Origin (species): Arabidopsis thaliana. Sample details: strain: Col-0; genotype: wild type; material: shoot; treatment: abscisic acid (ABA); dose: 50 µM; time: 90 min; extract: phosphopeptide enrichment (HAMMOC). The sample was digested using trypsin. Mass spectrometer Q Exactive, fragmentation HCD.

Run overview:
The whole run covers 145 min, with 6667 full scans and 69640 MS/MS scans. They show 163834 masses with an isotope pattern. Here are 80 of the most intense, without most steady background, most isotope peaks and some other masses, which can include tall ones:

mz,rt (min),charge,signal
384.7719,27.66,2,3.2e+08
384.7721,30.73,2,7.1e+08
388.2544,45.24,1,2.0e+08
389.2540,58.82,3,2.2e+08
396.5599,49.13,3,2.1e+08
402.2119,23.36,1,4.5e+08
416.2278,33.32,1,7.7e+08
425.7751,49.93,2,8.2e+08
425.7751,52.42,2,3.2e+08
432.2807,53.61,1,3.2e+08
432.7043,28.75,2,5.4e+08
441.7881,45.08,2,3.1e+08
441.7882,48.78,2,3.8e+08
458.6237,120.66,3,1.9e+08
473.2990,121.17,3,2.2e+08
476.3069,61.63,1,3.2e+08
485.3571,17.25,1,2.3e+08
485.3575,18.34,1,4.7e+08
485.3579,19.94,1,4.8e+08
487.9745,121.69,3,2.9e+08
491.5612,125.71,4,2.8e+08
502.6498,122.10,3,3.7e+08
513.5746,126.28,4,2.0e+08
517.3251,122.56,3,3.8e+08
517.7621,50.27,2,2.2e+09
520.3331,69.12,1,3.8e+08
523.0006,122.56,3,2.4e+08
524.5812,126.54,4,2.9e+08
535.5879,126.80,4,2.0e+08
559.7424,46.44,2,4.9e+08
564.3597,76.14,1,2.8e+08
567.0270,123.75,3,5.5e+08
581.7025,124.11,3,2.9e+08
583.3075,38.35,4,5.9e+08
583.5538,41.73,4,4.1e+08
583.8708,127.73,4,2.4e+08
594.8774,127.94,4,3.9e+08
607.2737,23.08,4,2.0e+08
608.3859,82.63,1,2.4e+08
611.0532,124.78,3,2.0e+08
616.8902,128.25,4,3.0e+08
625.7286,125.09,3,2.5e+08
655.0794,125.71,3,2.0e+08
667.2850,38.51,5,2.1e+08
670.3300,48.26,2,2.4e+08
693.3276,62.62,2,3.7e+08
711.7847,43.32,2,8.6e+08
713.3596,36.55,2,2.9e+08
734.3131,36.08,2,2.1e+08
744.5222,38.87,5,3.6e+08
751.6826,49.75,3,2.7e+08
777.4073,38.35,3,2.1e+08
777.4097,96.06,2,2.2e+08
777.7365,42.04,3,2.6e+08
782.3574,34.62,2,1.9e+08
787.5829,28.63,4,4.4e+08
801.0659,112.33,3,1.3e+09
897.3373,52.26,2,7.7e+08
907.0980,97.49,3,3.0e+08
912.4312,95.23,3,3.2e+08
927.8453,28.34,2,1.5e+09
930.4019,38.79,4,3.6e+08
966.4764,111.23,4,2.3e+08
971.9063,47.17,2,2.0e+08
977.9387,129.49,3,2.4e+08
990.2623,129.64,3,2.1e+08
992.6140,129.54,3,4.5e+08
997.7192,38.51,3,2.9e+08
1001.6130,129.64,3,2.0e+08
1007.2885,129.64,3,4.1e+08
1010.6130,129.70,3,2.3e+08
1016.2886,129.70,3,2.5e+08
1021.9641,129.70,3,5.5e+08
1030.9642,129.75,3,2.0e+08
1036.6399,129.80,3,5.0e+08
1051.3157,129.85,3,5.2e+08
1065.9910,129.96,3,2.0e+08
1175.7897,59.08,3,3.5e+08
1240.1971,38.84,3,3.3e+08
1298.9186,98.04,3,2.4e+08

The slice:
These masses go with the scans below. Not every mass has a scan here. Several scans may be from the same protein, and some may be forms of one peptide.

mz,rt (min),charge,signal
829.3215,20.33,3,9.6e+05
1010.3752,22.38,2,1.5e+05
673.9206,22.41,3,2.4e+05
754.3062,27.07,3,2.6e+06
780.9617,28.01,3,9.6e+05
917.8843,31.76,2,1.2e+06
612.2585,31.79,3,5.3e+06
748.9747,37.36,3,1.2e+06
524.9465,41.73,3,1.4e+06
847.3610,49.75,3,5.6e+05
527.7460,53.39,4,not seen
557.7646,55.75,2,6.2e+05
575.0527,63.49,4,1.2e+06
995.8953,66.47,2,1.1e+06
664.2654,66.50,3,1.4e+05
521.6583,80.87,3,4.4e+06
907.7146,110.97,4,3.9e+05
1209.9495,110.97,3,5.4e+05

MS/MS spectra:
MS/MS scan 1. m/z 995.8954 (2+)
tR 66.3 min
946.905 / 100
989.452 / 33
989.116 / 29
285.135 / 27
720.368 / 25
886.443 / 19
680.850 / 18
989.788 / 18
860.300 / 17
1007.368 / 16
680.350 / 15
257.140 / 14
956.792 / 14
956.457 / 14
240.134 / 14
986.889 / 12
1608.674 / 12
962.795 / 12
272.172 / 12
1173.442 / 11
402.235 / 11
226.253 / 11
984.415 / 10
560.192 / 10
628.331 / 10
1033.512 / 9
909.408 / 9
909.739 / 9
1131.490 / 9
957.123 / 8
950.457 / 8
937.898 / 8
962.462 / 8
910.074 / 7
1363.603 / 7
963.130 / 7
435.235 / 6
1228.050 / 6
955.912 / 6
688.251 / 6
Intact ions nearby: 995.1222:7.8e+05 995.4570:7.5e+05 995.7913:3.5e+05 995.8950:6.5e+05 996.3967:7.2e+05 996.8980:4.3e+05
What each peak is:
- y2, 272.172
- y3, 435.235
- y6, 720.368
- y8, 984.415
- y9, 1131.490
- b2, 285.135
- b4, 560.192
- b5, 688.251
- b7, 860.300
- b8, 1007.368
- y8-H3PO4, 886.443
- y9-H3PO4, 1033.512
- y14-H3PO4, 1608.674
- b10-H3PO4, 1173.442
- a2, 257.140
- prec-H3PO4++, 946.905
- prec-H2O++, 986.889
Candidate: HFC[Carbamidomethyl]DQGDFPS[Phospho]PTSYPR - 0.98

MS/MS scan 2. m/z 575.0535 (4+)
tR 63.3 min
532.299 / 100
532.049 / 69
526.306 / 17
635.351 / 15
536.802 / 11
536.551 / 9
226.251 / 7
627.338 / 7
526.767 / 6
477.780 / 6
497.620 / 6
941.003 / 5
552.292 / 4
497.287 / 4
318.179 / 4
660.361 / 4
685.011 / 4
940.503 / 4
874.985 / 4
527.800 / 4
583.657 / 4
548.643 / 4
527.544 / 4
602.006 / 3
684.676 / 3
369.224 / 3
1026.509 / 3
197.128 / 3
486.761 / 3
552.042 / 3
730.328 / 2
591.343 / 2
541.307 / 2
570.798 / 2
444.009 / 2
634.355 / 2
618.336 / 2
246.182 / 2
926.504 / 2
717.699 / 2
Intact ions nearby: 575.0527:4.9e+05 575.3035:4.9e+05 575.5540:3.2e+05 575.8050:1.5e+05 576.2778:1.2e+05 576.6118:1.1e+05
What each peak is: -
Candidate: unassigned

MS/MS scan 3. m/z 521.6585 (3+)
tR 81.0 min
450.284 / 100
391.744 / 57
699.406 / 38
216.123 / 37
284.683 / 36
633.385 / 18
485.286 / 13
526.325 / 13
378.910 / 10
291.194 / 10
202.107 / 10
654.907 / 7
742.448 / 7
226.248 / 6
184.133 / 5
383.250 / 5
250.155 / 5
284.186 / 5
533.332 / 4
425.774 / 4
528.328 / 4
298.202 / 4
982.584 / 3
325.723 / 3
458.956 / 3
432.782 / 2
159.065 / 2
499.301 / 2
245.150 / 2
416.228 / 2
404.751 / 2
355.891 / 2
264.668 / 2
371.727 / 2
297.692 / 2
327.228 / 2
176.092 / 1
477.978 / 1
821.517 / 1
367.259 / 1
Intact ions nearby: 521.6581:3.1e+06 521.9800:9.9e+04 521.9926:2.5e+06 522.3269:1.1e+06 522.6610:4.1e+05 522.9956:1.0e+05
What each peak is: -
Candidate: no reliable match

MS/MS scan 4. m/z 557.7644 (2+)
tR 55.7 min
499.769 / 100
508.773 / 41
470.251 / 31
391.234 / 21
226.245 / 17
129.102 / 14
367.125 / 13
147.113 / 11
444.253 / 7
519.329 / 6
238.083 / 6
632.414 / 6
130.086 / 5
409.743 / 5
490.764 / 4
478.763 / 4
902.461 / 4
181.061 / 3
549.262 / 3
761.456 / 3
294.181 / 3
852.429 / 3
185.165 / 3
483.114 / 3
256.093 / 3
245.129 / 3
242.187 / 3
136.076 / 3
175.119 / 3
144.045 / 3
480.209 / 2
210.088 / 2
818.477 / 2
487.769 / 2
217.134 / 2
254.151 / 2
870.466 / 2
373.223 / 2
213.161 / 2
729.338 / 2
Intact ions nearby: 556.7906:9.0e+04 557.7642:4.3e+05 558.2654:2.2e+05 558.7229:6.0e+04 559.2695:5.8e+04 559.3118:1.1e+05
What each peak is:
- y1, 147.113
- y2, 294.181
- y3, 391.234
- y4, 519.329
- y5, 632.414
- y6, 761.456
- y7, 818.477
- y7++, 409.743
- b4, 483.114
- y1-H2O, 129.102
- y1-NH3, 130.086
- y3-H2O, 373.223
- y8-H3PO4++, 444.253
- b3-H3PO4, 256.093
- prec-H3PO4++, 508.773
Candidate: [Acetyl]-SS[Phospho]GELKPFK - 0.90 / [Acetyl]-S[Phospho]SGELKPFK - 0.05

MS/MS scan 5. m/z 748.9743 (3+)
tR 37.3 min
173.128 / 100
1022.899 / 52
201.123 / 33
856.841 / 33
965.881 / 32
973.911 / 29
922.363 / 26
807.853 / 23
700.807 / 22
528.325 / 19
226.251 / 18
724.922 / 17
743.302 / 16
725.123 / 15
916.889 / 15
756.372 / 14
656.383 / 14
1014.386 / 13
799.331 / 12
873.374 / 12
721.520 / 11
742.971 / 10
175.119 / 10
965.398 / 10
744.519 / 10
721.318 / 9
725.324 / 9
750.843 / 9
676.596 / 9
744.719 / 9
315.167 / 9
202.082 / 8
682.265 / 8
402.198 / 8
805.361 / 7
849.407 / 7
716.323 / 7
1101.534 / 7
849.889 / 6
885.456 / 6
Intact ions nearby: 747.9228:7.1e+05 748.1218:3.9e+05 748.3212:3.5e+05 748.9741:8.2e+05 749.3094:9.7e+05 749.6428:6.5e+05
What each peak is:
- y1, 175.119
- y4, 528.325
- y5, 656.383
- y7, 885.456
- y9, 1101.534
- y13++, 799.331
- y14++, 856.841
- y15++, 922.363
- y16++, 965.881
- y17++, 1022.899
- y17+++, 682.265
- b2, 201.123
- b3, 315.167
- b4, 402.198
- y12-H3PO4++, 700.807
- y14-H3PO4++, 807.853
- y15-H3PO4++, 873.374
- y16-H3PO4++, 916.889
- y17-H3PO4++, 973.911
- y17-NH3++, 1014.386
- a2, 173.128
- prec-H3PO4+++, 716.323
- prec-H2O+++, 742.971
- prec-NH3+++, 743.302
- internal-NS, 202.082
Candidate: SLNSMDVDS[Phospho]DSENDQPQKR - 0.90 / SLNSMDVDSDS[Phospho]ENDQPQKR - 0.05

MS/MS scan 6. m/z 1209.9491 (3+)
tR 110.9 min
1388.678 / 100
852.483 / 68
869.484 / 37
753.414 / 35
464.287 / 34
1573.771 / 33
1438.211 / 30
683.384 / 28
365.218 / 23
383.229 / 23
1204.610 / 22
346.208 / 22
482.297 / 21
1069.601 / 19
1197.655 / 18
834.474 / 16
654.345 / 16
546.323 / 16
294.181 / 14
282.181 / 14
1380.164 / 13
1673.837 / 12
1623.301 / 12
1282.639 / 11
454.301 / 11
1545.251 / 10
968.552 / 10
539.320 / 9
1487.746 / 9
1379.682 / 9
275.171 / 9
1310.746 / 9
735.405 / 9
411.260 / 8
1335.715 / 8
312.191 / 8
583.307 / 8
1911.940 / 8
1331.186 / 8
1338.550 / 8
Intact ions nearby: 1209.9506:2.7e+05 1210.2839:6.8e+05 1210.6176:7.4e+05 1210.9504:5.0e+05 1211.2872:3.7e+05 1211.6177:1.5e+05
What each peak is:
- y3, 275.171
- y4, 346.208
- y6, 546.323
- y7, 683.384
- y9, 869.484
- y10, 968.552
- y11, 1069.601
- y12, 1197.655
- y13, 1310.746
- y18, 1911.940
- y24++, 1282.639
- y26++, 1388.678
- y27++, 1438.211
- y28++, 1487.746
- y29++, 1545.251
- y30++, 1573.771
- y31++, 1623.301
- y32++, 1673.837
- b3, 282.181
- b4, 383.229
- b5, 482.297
- b6, 539.320
- b7, 654.345
- b8, 753.414
- b9, 852.483
- b14, 1335.715
- y26-H2O++, 1379.682
- y26-NH3++, 1380.164
- b4-H2O, 365.218
- b5-H2O, 464.287
- b8-H2O, 735.405
- b9-H2O, 834.474
- b13-H2O, 1204.610
- a5, 454.301
- internal-PIT-H2O, 294.181
- internal-PIT, 312.191
- internal-PITV, 411.260
- internal-PITVGD, 583.307
Candidate: APITVGDVVPDGTISFFDENDQLQTVSVHSIAAGK - 0.98

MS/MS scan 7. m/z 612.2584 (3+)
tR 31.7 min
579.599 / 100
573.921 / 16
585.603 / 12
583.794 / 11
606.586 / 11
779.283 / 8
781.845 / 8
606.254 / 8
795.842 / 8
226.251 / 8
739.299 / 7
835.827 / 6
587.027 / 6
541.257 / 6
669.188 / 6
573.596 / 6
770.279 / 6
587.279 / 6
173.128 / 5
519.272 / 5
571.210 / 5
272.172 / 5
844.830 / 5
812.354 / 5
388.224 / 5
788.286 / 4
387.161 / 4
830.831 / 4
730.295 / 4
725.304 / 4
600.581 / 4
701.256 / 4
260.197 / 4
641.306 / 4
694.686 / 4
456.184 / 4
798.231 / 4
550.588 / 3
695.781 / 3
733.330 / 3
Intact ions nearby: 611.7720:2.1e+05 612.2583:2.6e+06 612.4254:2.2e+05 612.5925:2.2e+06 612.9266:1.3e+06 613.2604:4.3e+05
What each peak is:
- y2, 260.197
- y7++, 388.224
- y9++, 519.272
- y10++, 583.794
- y11++, 641.306
- b3, 387.161
- b5, 669.188
- b6, 798.231
- b11++, 701.256
- b13++, 788.286
- b14++, 844.830
- y13-H3PO4++, 733.330
- b4-H3PO4, 456.184
- b5-H3PO4, 571.210
- b12-H3PO4++, 695.781
- b13-H3PO4++, 739.299
- b13-H2O++, 779.283
- b14-H3PO4++, 795.842
- b14-H2O++, 835.827
- prec-H3PO4+++, 579.599
- prec-H2O+++, 606.254
- prec-NH3+++, 606.586
Candidate: DRDS[Phospho]DEFDRGQSSLK - 0.99

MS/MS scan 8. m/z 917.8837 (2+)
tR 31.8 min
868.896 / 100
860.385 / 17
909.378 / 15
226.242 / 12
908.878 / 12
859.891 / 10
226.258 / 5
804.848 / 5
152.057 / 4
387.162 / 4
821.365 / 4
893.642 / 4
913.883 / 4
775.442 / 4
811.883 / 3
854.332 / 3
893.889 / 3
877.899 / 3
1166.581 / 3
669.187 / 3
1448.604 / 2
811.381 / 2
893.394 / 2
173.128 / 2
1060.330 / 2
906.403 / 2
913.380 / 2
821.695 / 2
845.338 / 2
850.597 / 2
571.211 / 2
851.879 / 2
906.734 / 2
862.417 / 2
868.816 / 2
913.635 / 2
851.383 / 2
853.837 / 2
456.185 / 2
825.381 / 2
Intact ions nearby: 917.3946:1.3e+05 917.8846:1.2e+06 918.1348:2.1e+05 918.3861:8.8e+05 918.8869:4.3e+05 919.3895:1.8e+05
What each peak is:
- y7, 775.442
- y10, 1166.581
- y12, 1448.604
- b3, 387.162
- b5, 669.187
- b8, 1060.330
- y14-H3PO4++, 811.381
- b4-H3PO4, 456.185
- b5-H3PO4, 571.211
- prec-H3PO4++, 868.896
- prec-H2O++, 908.878
- prec-NH3++, 909.378
- y14-H3PO4++ 13C, 811.883
Candidate: DRDS[Phospho]DEFDRGQSSLK - 0.90

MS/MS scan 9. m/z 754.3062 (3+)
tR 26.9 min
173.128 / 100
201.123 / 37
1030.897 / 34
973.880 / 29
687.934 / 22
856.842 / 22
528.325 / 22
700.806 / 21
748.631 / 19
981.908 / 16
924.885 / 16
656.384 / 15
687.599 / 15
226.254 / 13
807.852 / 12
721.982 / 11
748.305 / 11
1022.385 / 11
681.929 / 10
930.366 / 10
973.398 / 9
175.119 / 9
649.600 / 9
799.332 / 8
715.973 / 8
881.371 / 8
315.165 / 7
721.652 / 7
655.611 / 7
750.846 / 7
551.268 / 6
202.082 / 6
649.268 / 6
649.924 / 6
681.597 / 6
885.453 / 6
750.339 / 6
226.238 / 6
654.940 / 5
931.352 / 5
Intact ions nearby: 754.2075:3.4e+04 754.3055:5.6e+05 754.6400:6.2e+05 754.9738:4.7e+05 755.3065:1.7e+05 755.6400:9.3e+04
Compared with scan 5, this peptide measures about 16.00 Da heavier. Recurring here: scan 5's b2, b3, y1, y4, y5, y7, y13++ and y14++. Shifted by that mass, divided by the ion's charge: that scan's y15++ to 930.366, y16++ to 973.880, y17++ to 1030.897, y17+++ to 687.599.
What each peak is:
- y1, 175.119
- y4, 528.325
- y5, 656.384
- y7, 885.453
- y9++, 551.268
- y13++, 799.332
- y14++, 856.842
- y15++, 930.366
- y16++, 973.880
- y17++, 1030.897
- y17+++, 687.599
- b2, 201.123
- b3, 315.165
- y12-H3PO4++, 700.806
- y13-H3PO4++, 750.339
- y14-H3PO4++, 807.852
- y15-H3PO4++, 881.371
- y16-H3PO4++, 924.885
- y17-H3PO4++, 981.908
- y17-NH3++, 1022.385
- a2, 173.128
- prec-H3PO4+++, 721.652
- prec-H2O+++, 748.305
- prec-NH3+++, 748.631
- internal-NS, 202.082
- y17+++ 13C, 687.934
- prec-H3PO4+++ 13C, 721.982
- y13-H3PO4++ 13C, 750.846
Candidate: SLNSM[Oxidation]DVDS[Phospho]DSENDQPQKR - 0.95 / SLNSM[Oxidation]DVDSDS[Phospho]ENDQPQKR - 0.05

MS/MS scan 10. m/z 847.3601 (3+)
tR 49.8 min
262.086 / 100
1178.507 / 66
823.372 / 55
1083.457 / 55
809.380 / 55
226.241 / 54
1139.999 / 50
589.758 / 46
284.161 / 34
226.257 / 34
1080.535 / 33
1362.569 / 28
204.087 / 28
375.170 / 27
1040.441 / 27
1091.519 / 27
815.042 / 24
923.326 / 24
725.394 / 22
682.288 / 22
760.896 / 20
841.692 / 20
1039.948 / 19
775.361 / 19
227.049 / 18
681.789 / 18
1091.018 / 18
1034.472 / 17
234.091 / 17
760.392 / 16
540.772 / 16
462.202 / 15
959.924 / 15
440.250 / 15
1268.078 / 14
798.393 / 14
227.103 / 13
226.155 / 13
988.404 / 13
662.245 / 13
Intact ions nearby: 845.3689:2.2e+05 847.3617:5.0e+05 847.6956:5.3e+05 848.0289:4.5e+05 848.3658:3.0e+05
What each peak is:
- y7, 823.372
- y10, 1178.507
- y10++, 589.758
- y14++, 809.380
- y17++, 959.924
- y18++, 1039.948
- y19++, 1083.457
- y20++, 1139.999
- b2, 262.086
- b3, 375.170
- b4, 462.202
- b8, 923.326
- b12, 1362.569
- b12++, 681.789
- y7-H3PO4, 725.394
- y10-H3PO4, 1080.535
- y10-H3PO4++, 540.772
- y14-H3PO4++, 760.392
- y19-H3PO4++, 1034.472
- y20-H3PO4++, 1091.018
- a2, 234.091
- prec-NH3+++, 841.692
- internal-PK, 226.155
- internal-PE, 227.103
- internal-PKDV, 440.250
- b12++ 13C, 682.288
- y14-H3PO4++ 13C, 760.896
- y18++ 13C, 1040.441
- y20-H3PO4++ 13C, 1091.519
Candidate: TC[Carbamidomethyl]LSC[Carbamidomethyl]GEDPKDVPEEPAQNS[Phospho]VK - 0.90

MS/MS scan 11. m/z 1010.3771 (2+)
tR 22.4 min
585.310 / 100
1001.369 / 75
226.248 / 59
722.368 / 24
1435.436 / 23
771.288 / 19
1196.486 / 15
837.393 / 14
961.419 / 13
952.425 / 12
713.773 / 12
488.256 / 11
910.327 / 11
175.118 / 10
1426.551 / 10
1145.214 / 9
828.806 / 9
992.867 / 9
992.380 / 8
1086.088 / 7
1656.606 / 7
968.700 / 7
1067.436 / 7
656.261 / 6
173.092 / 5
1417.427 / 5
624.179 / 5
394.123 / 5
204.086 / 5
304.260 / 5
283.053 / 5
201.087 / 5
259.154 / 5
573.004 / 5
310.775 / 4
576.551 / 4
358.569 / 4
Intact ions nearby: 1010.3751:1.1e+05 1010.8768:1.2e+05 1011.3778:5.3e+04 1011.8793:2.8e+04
What each peak is:
- y1, 175.118
- y5, 488.256
- y6, 585.310
- y7, 722.368
- y8, 837.393
- y9, 952.425
- y10, 1067.436
- y11, 1196.486
- y12++, 656.261
- y13, 1426.551
- y13++, 713.773
- y14++, 771.288
- y15, 1656.606
- y15++, 828.806
- y16++, 910.327
- b2, 201.087
- b12, 1435.436
- b12-H2O, 1417.427
- a2, 173.092
- prec-H2O++, 1001.369
- internal-YDD, 394.123
Candidate: EAYDDDDEDDDHPGGAQR - 0.99

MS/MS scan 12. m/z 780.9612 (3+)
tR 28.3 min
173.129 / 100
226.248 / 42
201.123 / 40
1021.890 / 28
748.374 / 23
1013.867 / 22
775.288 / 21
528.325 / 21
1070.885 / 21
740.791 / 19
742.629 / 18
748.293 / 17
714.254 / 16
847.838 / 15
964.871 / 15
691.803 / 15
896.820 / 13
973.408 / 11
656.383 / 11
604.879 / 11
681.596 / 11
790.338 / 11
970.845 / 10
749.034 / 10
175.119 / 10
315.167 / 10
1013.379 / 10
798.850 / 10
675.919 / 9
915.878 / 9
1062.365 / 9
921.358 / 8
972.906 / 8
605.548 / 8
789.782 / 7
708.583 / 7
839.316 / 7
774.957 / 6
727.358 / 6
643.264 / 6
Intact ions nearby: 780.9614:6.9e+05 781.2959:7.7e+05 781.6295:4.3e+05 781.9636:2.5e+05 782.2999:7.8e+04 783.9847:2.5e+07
Compared with scan 9, the neutral mass is about 79.97 Da heavier. The peaks in common include scan 9's b2, b3, y1, y4 and y5. Shifted by that mass, divided by the ion's charge: scan 9's y13++ to 839.316, y14++ to 896.820, y16++ to 1013.867, y17++ to 1070.885, y17+++ to 714.254.
What each peak is:
- y1, 175.119
- y4, 528.325
- y5, 656.383
- y12++, 789.782
- y13++, 839.316
- y14++, 896.820
- y16++, 1013.867
- y17++, 1070.885
- y17+++, 714.254
- b2, 201.123
- b3, 315.167
- y12-H3PO4++, 740.791
- y13-H3PO4++, 790.338
- y14-H3PO4++, 847.838
- y15-H3PO4++, 921.358
- y16-H3PO4++, 964.871
- y17-H3PO4++, 1021.890
- y17-NH3++, 1062.365
- a2, 173.129
- prec-H3PO4+++, 748.293
- prec-H2O+++, 774.957
- prec-NH3+++, 775.288
Candidate: SLNSM[Oxidation]DVDS[Phospho]DS[Phospho]ENDQPQKR - 0.99

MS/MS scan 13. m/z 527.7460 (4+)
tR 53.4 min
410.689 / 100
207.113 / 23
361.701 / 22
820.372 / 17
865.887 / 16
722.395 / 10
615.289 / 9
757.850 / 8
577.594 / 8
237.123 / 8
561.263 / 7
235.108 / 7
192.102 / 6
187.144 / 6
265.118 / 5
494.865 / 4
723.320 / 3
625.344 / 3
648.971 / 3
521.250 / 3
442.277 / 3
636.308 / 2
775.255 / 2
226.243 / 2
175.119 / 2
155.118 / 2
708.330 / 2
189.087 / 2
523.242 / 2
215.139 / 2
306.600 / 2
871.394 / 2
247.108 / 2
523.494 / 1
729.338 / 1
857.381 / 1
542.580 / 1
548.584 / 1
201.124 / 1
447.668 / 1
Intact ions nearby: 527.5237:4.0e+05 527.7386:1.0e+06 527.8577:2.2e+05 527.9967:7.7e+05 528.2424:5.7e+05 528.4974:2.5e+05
What each peak is:
- y1, 175.119
- y4, 521.250
- y10++, 636.308
- y12++, 729.338
- y13++, 757.850
- y14+++, 548.584
- y15++, 865.887
- y15+++, 577.594
- y16+++, 615.289
- y17+++, 648.971
- b2, 265.118
- y15-NH3++, 857.381
- b2-H2O, 247.108
- a2, 237.123
- prec-H2O++++, 523.242
- prec-NH3++++, 523.494
Candidate: YTISEGGEGHRDWVSC[Carbamidomethyl]VR - 0.99

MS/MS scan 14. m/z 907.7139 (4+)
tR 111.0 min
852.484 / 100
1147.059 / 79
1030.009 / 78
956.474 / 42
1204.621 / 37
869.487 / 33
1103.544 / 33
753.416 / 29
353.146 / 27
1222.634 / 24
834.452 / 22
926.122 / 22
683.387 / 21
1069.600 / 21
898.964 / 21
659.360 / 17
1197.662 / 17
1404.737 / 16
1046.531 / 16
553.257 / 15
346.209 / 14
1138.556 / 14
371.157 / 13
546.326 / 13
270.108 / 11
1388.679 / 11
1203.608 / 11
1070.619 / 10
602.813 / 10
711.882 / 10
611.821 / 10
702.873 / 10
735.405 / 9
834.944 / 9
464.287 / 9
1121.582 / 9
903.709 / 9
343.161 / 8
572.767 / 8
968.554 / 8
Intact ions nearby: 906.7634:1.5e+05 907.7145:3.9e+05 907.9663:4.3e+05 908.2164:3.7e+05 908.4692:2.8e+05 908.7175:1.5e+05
The same neutral mass as scan 6, at another charge and at about the same time. Recurring here: scan 6's y4, y6, y7, y9, y10, y11, y12 and y26++.
What each peak is:
- y4, 346.209
- y6, 546.326
- y7, 683.387
- y9, 869.487
- y10, 968.554
- y11, 1069.600
- y12, 1197.662
- y17++, 898.964
- y18++, 956.474
- y19++, 1030.009
- y20++, 1103.544
- y21++, 1147.059
- y22++, 1203.608
- y26++, 1388.679
- y26+++, 926.122
- b8, 753.416
- b9, 852.484
- b12, 1121.582
- b13, 1222.634
- y21-NH3++, 1138.556
- b5-H2O, 464.287
- b8-H2O, 735.405
- b13-H2O, 1204.621
- b15-H2O, 1404.737
- internal-PDG, 270.108
- internal-PDGT, 371.157
Candidate: APITVGDVVPDGTISFFDENDQLQTVSVHSIAAGK - 0.98

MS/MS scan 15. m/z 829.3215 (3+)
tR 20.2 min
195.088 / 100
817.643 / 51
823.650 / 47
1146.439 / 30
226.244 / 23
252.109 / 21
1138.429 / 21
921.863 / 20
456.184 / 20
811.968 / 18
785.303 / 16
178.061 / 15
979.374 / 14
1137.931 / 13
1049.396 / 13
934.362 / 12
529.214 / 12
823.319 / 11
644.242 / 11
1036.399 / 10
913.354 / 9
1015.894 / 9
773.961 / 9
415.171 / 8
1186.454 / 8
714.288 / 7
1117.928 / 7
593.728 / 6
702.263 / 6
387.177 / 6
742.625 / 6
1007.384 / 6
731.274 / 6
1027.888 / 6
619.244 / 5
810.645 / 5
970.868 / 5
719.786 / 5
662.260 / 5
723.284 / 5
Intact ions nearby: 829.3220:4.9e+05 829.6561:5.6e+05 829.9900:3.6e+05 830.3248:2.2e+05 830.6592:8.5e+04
What each peak is:
- y4, 456.184
- y5, 619.244
- y8, 934.362
- y10, 1186.454
- y10++, 593.728
- y11++, 662.260
- y17++, 921.863
- y18++, 979.374
- y19++, 1036.399
- y20++, 1117.928
- y21++, 1146.439
- b2, 195.088
- b3, 252.109
- b4, 415.171
- b5, 529.214
- b6, 644.242
- b11, 1049.396
- b19++, 1015.894
- y17-NH3++, 913.354
- y18-NH3++, 970.868
- y19-NH3++, 1027.888
- y21-NH3++, 1137.931
- b19-NH3++, 1007.384
- a4, 387.177
- prec-H2O+++, 823.319
- prec-NH3+++, 823.650
- y21-NH3++ 13C, 1138.429
Candidate: GHGYNN[Deamidated]GGGYANHHDSNNYHGEN - 0.99

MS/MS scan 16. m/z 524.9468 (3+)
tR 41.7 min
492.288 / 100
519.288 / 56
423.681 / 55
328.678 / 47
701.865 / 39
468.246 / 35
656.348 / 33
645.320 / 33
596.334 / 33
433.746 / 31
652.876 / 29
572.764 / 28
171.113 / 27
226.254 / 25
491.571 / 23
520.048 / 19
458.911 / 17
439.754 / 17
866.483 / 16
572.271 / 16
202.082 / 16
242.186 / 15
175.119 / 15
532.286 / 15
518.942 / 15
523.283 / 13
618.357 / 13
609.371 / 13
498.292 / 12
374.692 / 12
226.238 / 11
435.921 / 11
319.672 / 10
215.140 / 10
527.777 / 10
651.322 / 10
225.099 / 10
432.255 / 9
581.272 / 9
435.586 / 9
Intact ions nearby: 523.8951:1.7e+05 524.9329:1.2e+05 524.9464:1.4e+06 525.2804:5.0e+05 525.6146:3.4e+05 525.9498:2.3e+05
What each peak is:
- y1, 175.119
- y4, 432.255
- y5, 519.288
- y6, 656.348
- y6++, 328.678
- y8, 866.483
- y8++, 433.746
- y10++, 581.272
- y11++, 645.320
- y12++, 701.865
- y12+++, 468.246
- b2, 171.113
- b9++, 527.777
- y6-H2O++, 319.672
- y10-H3PO4++, 532.286
- y10-H2O++, 572.271
- y10-NH3++, 572.764
- y11-H3PO4++, 596.334
- y12-H3PO4++, 652.876
- b6-H3PO4, 609.371
- prec-H3PO4+++, 492.288
- prec-H2O+++, 518.942
- internal-HS, 225.099
- internal-LK, 242.186
Candidate: GILKQS[Phospho]PLHSSAVR - 0.99

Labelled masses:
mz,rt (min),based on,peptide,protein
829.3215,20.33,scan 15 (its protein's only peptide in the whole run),GHGYNN[Deamidated]GGGYANHHDSNNYHGEN,RBP47B (rests on one peptide)
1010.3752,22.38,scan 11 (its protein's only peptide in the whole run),EAYDDDDEDDDHPGGAQR,ATJ3 (rests on one peptide)
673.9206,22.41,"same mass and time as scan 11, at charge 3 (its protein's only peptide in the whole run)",EAYDDDDEDDDHPGGAQR,ATJ3 (rests on one peptide)
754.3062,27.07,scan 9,SLNSM[Oxidation]DVDS[Phospho]DSENDQPQKR (site uncertain),T9C5.90
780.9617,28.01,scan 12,SLNSM[Oxidation]DVDS[Phospho]DS[Phospho]ENDQPQKR,T9C5.90
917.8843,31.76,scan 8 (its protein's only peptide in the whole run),DRDS[Phospho]DEFDRGQSSLK,RRM domain-containing protein (A0A654EBF5) (rests on one peptide)
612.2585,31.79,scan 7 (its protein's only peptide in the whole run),DRDS[Phospho]DEFDRGQSSLK,RRM domain-containing protein (A0A654EBF5) (rests on one peptide)
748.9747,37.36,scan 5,SLNSMDVDS[Phospho]DSENDQPQKR (site uncertain),T9C5.90
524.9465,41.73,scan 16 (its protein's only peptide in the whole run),GILKQS[Phospho]PLHSSAVR,hypothetical protein (A0A7G2EPF5) (rests on one peptide)
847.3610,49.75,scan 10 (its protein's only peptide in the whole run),TC[Carbamidomethyl]LSC[Carbamidomethyl]GEDPKDVPEEPAQNS[Phospho]VK,Uncharacterized protein (A0A5S9X1S9) (rests on one peptide)
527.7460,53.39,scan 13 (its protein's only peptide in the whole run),YTISEGGEGHRDWVSC[Carbamidomethyl]VR,RACK1A (rests on one peptide)
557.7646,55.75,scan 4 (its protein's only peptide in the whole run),[Acetyl]-SS[Phospho]GELKPFK (site uncertain),hypothetical protein (A0A178W4Y4) (rests on one peptide)
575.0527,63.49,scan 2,unassigned,-
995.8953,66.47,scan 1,HFC[Carbamidomethyl]DQGDFPS[Phospho]PTSYPR,T9C5.90
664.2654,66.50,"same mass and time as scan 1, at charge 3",HFC[Carbamidomethyl]DQGDFPS[Phospho]PTSYPR,T9C5.90
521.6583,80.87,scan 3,unassigned,-
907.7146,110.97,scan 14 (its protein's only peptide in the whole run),APITVGDVVPDGTISFFDENDQLQTVSVHSIAAGK,PRXIIC (or a close relative) (rests on one peptide)
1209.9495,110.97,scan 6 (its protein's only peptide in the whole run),APITVGDVVPDGTISFFDENDQLQTVSVHSIAAGK,PRXIIC (or a close relative) (rests on one peptide)

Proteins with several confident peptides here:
- Scans 1, 5, 9 and 12: 2 peptides of Uncharacterized protein T9C5.90 (T9C5.90, Q9SCK9). These scans cover residues 491-506 and 888-906 of its 953 residues.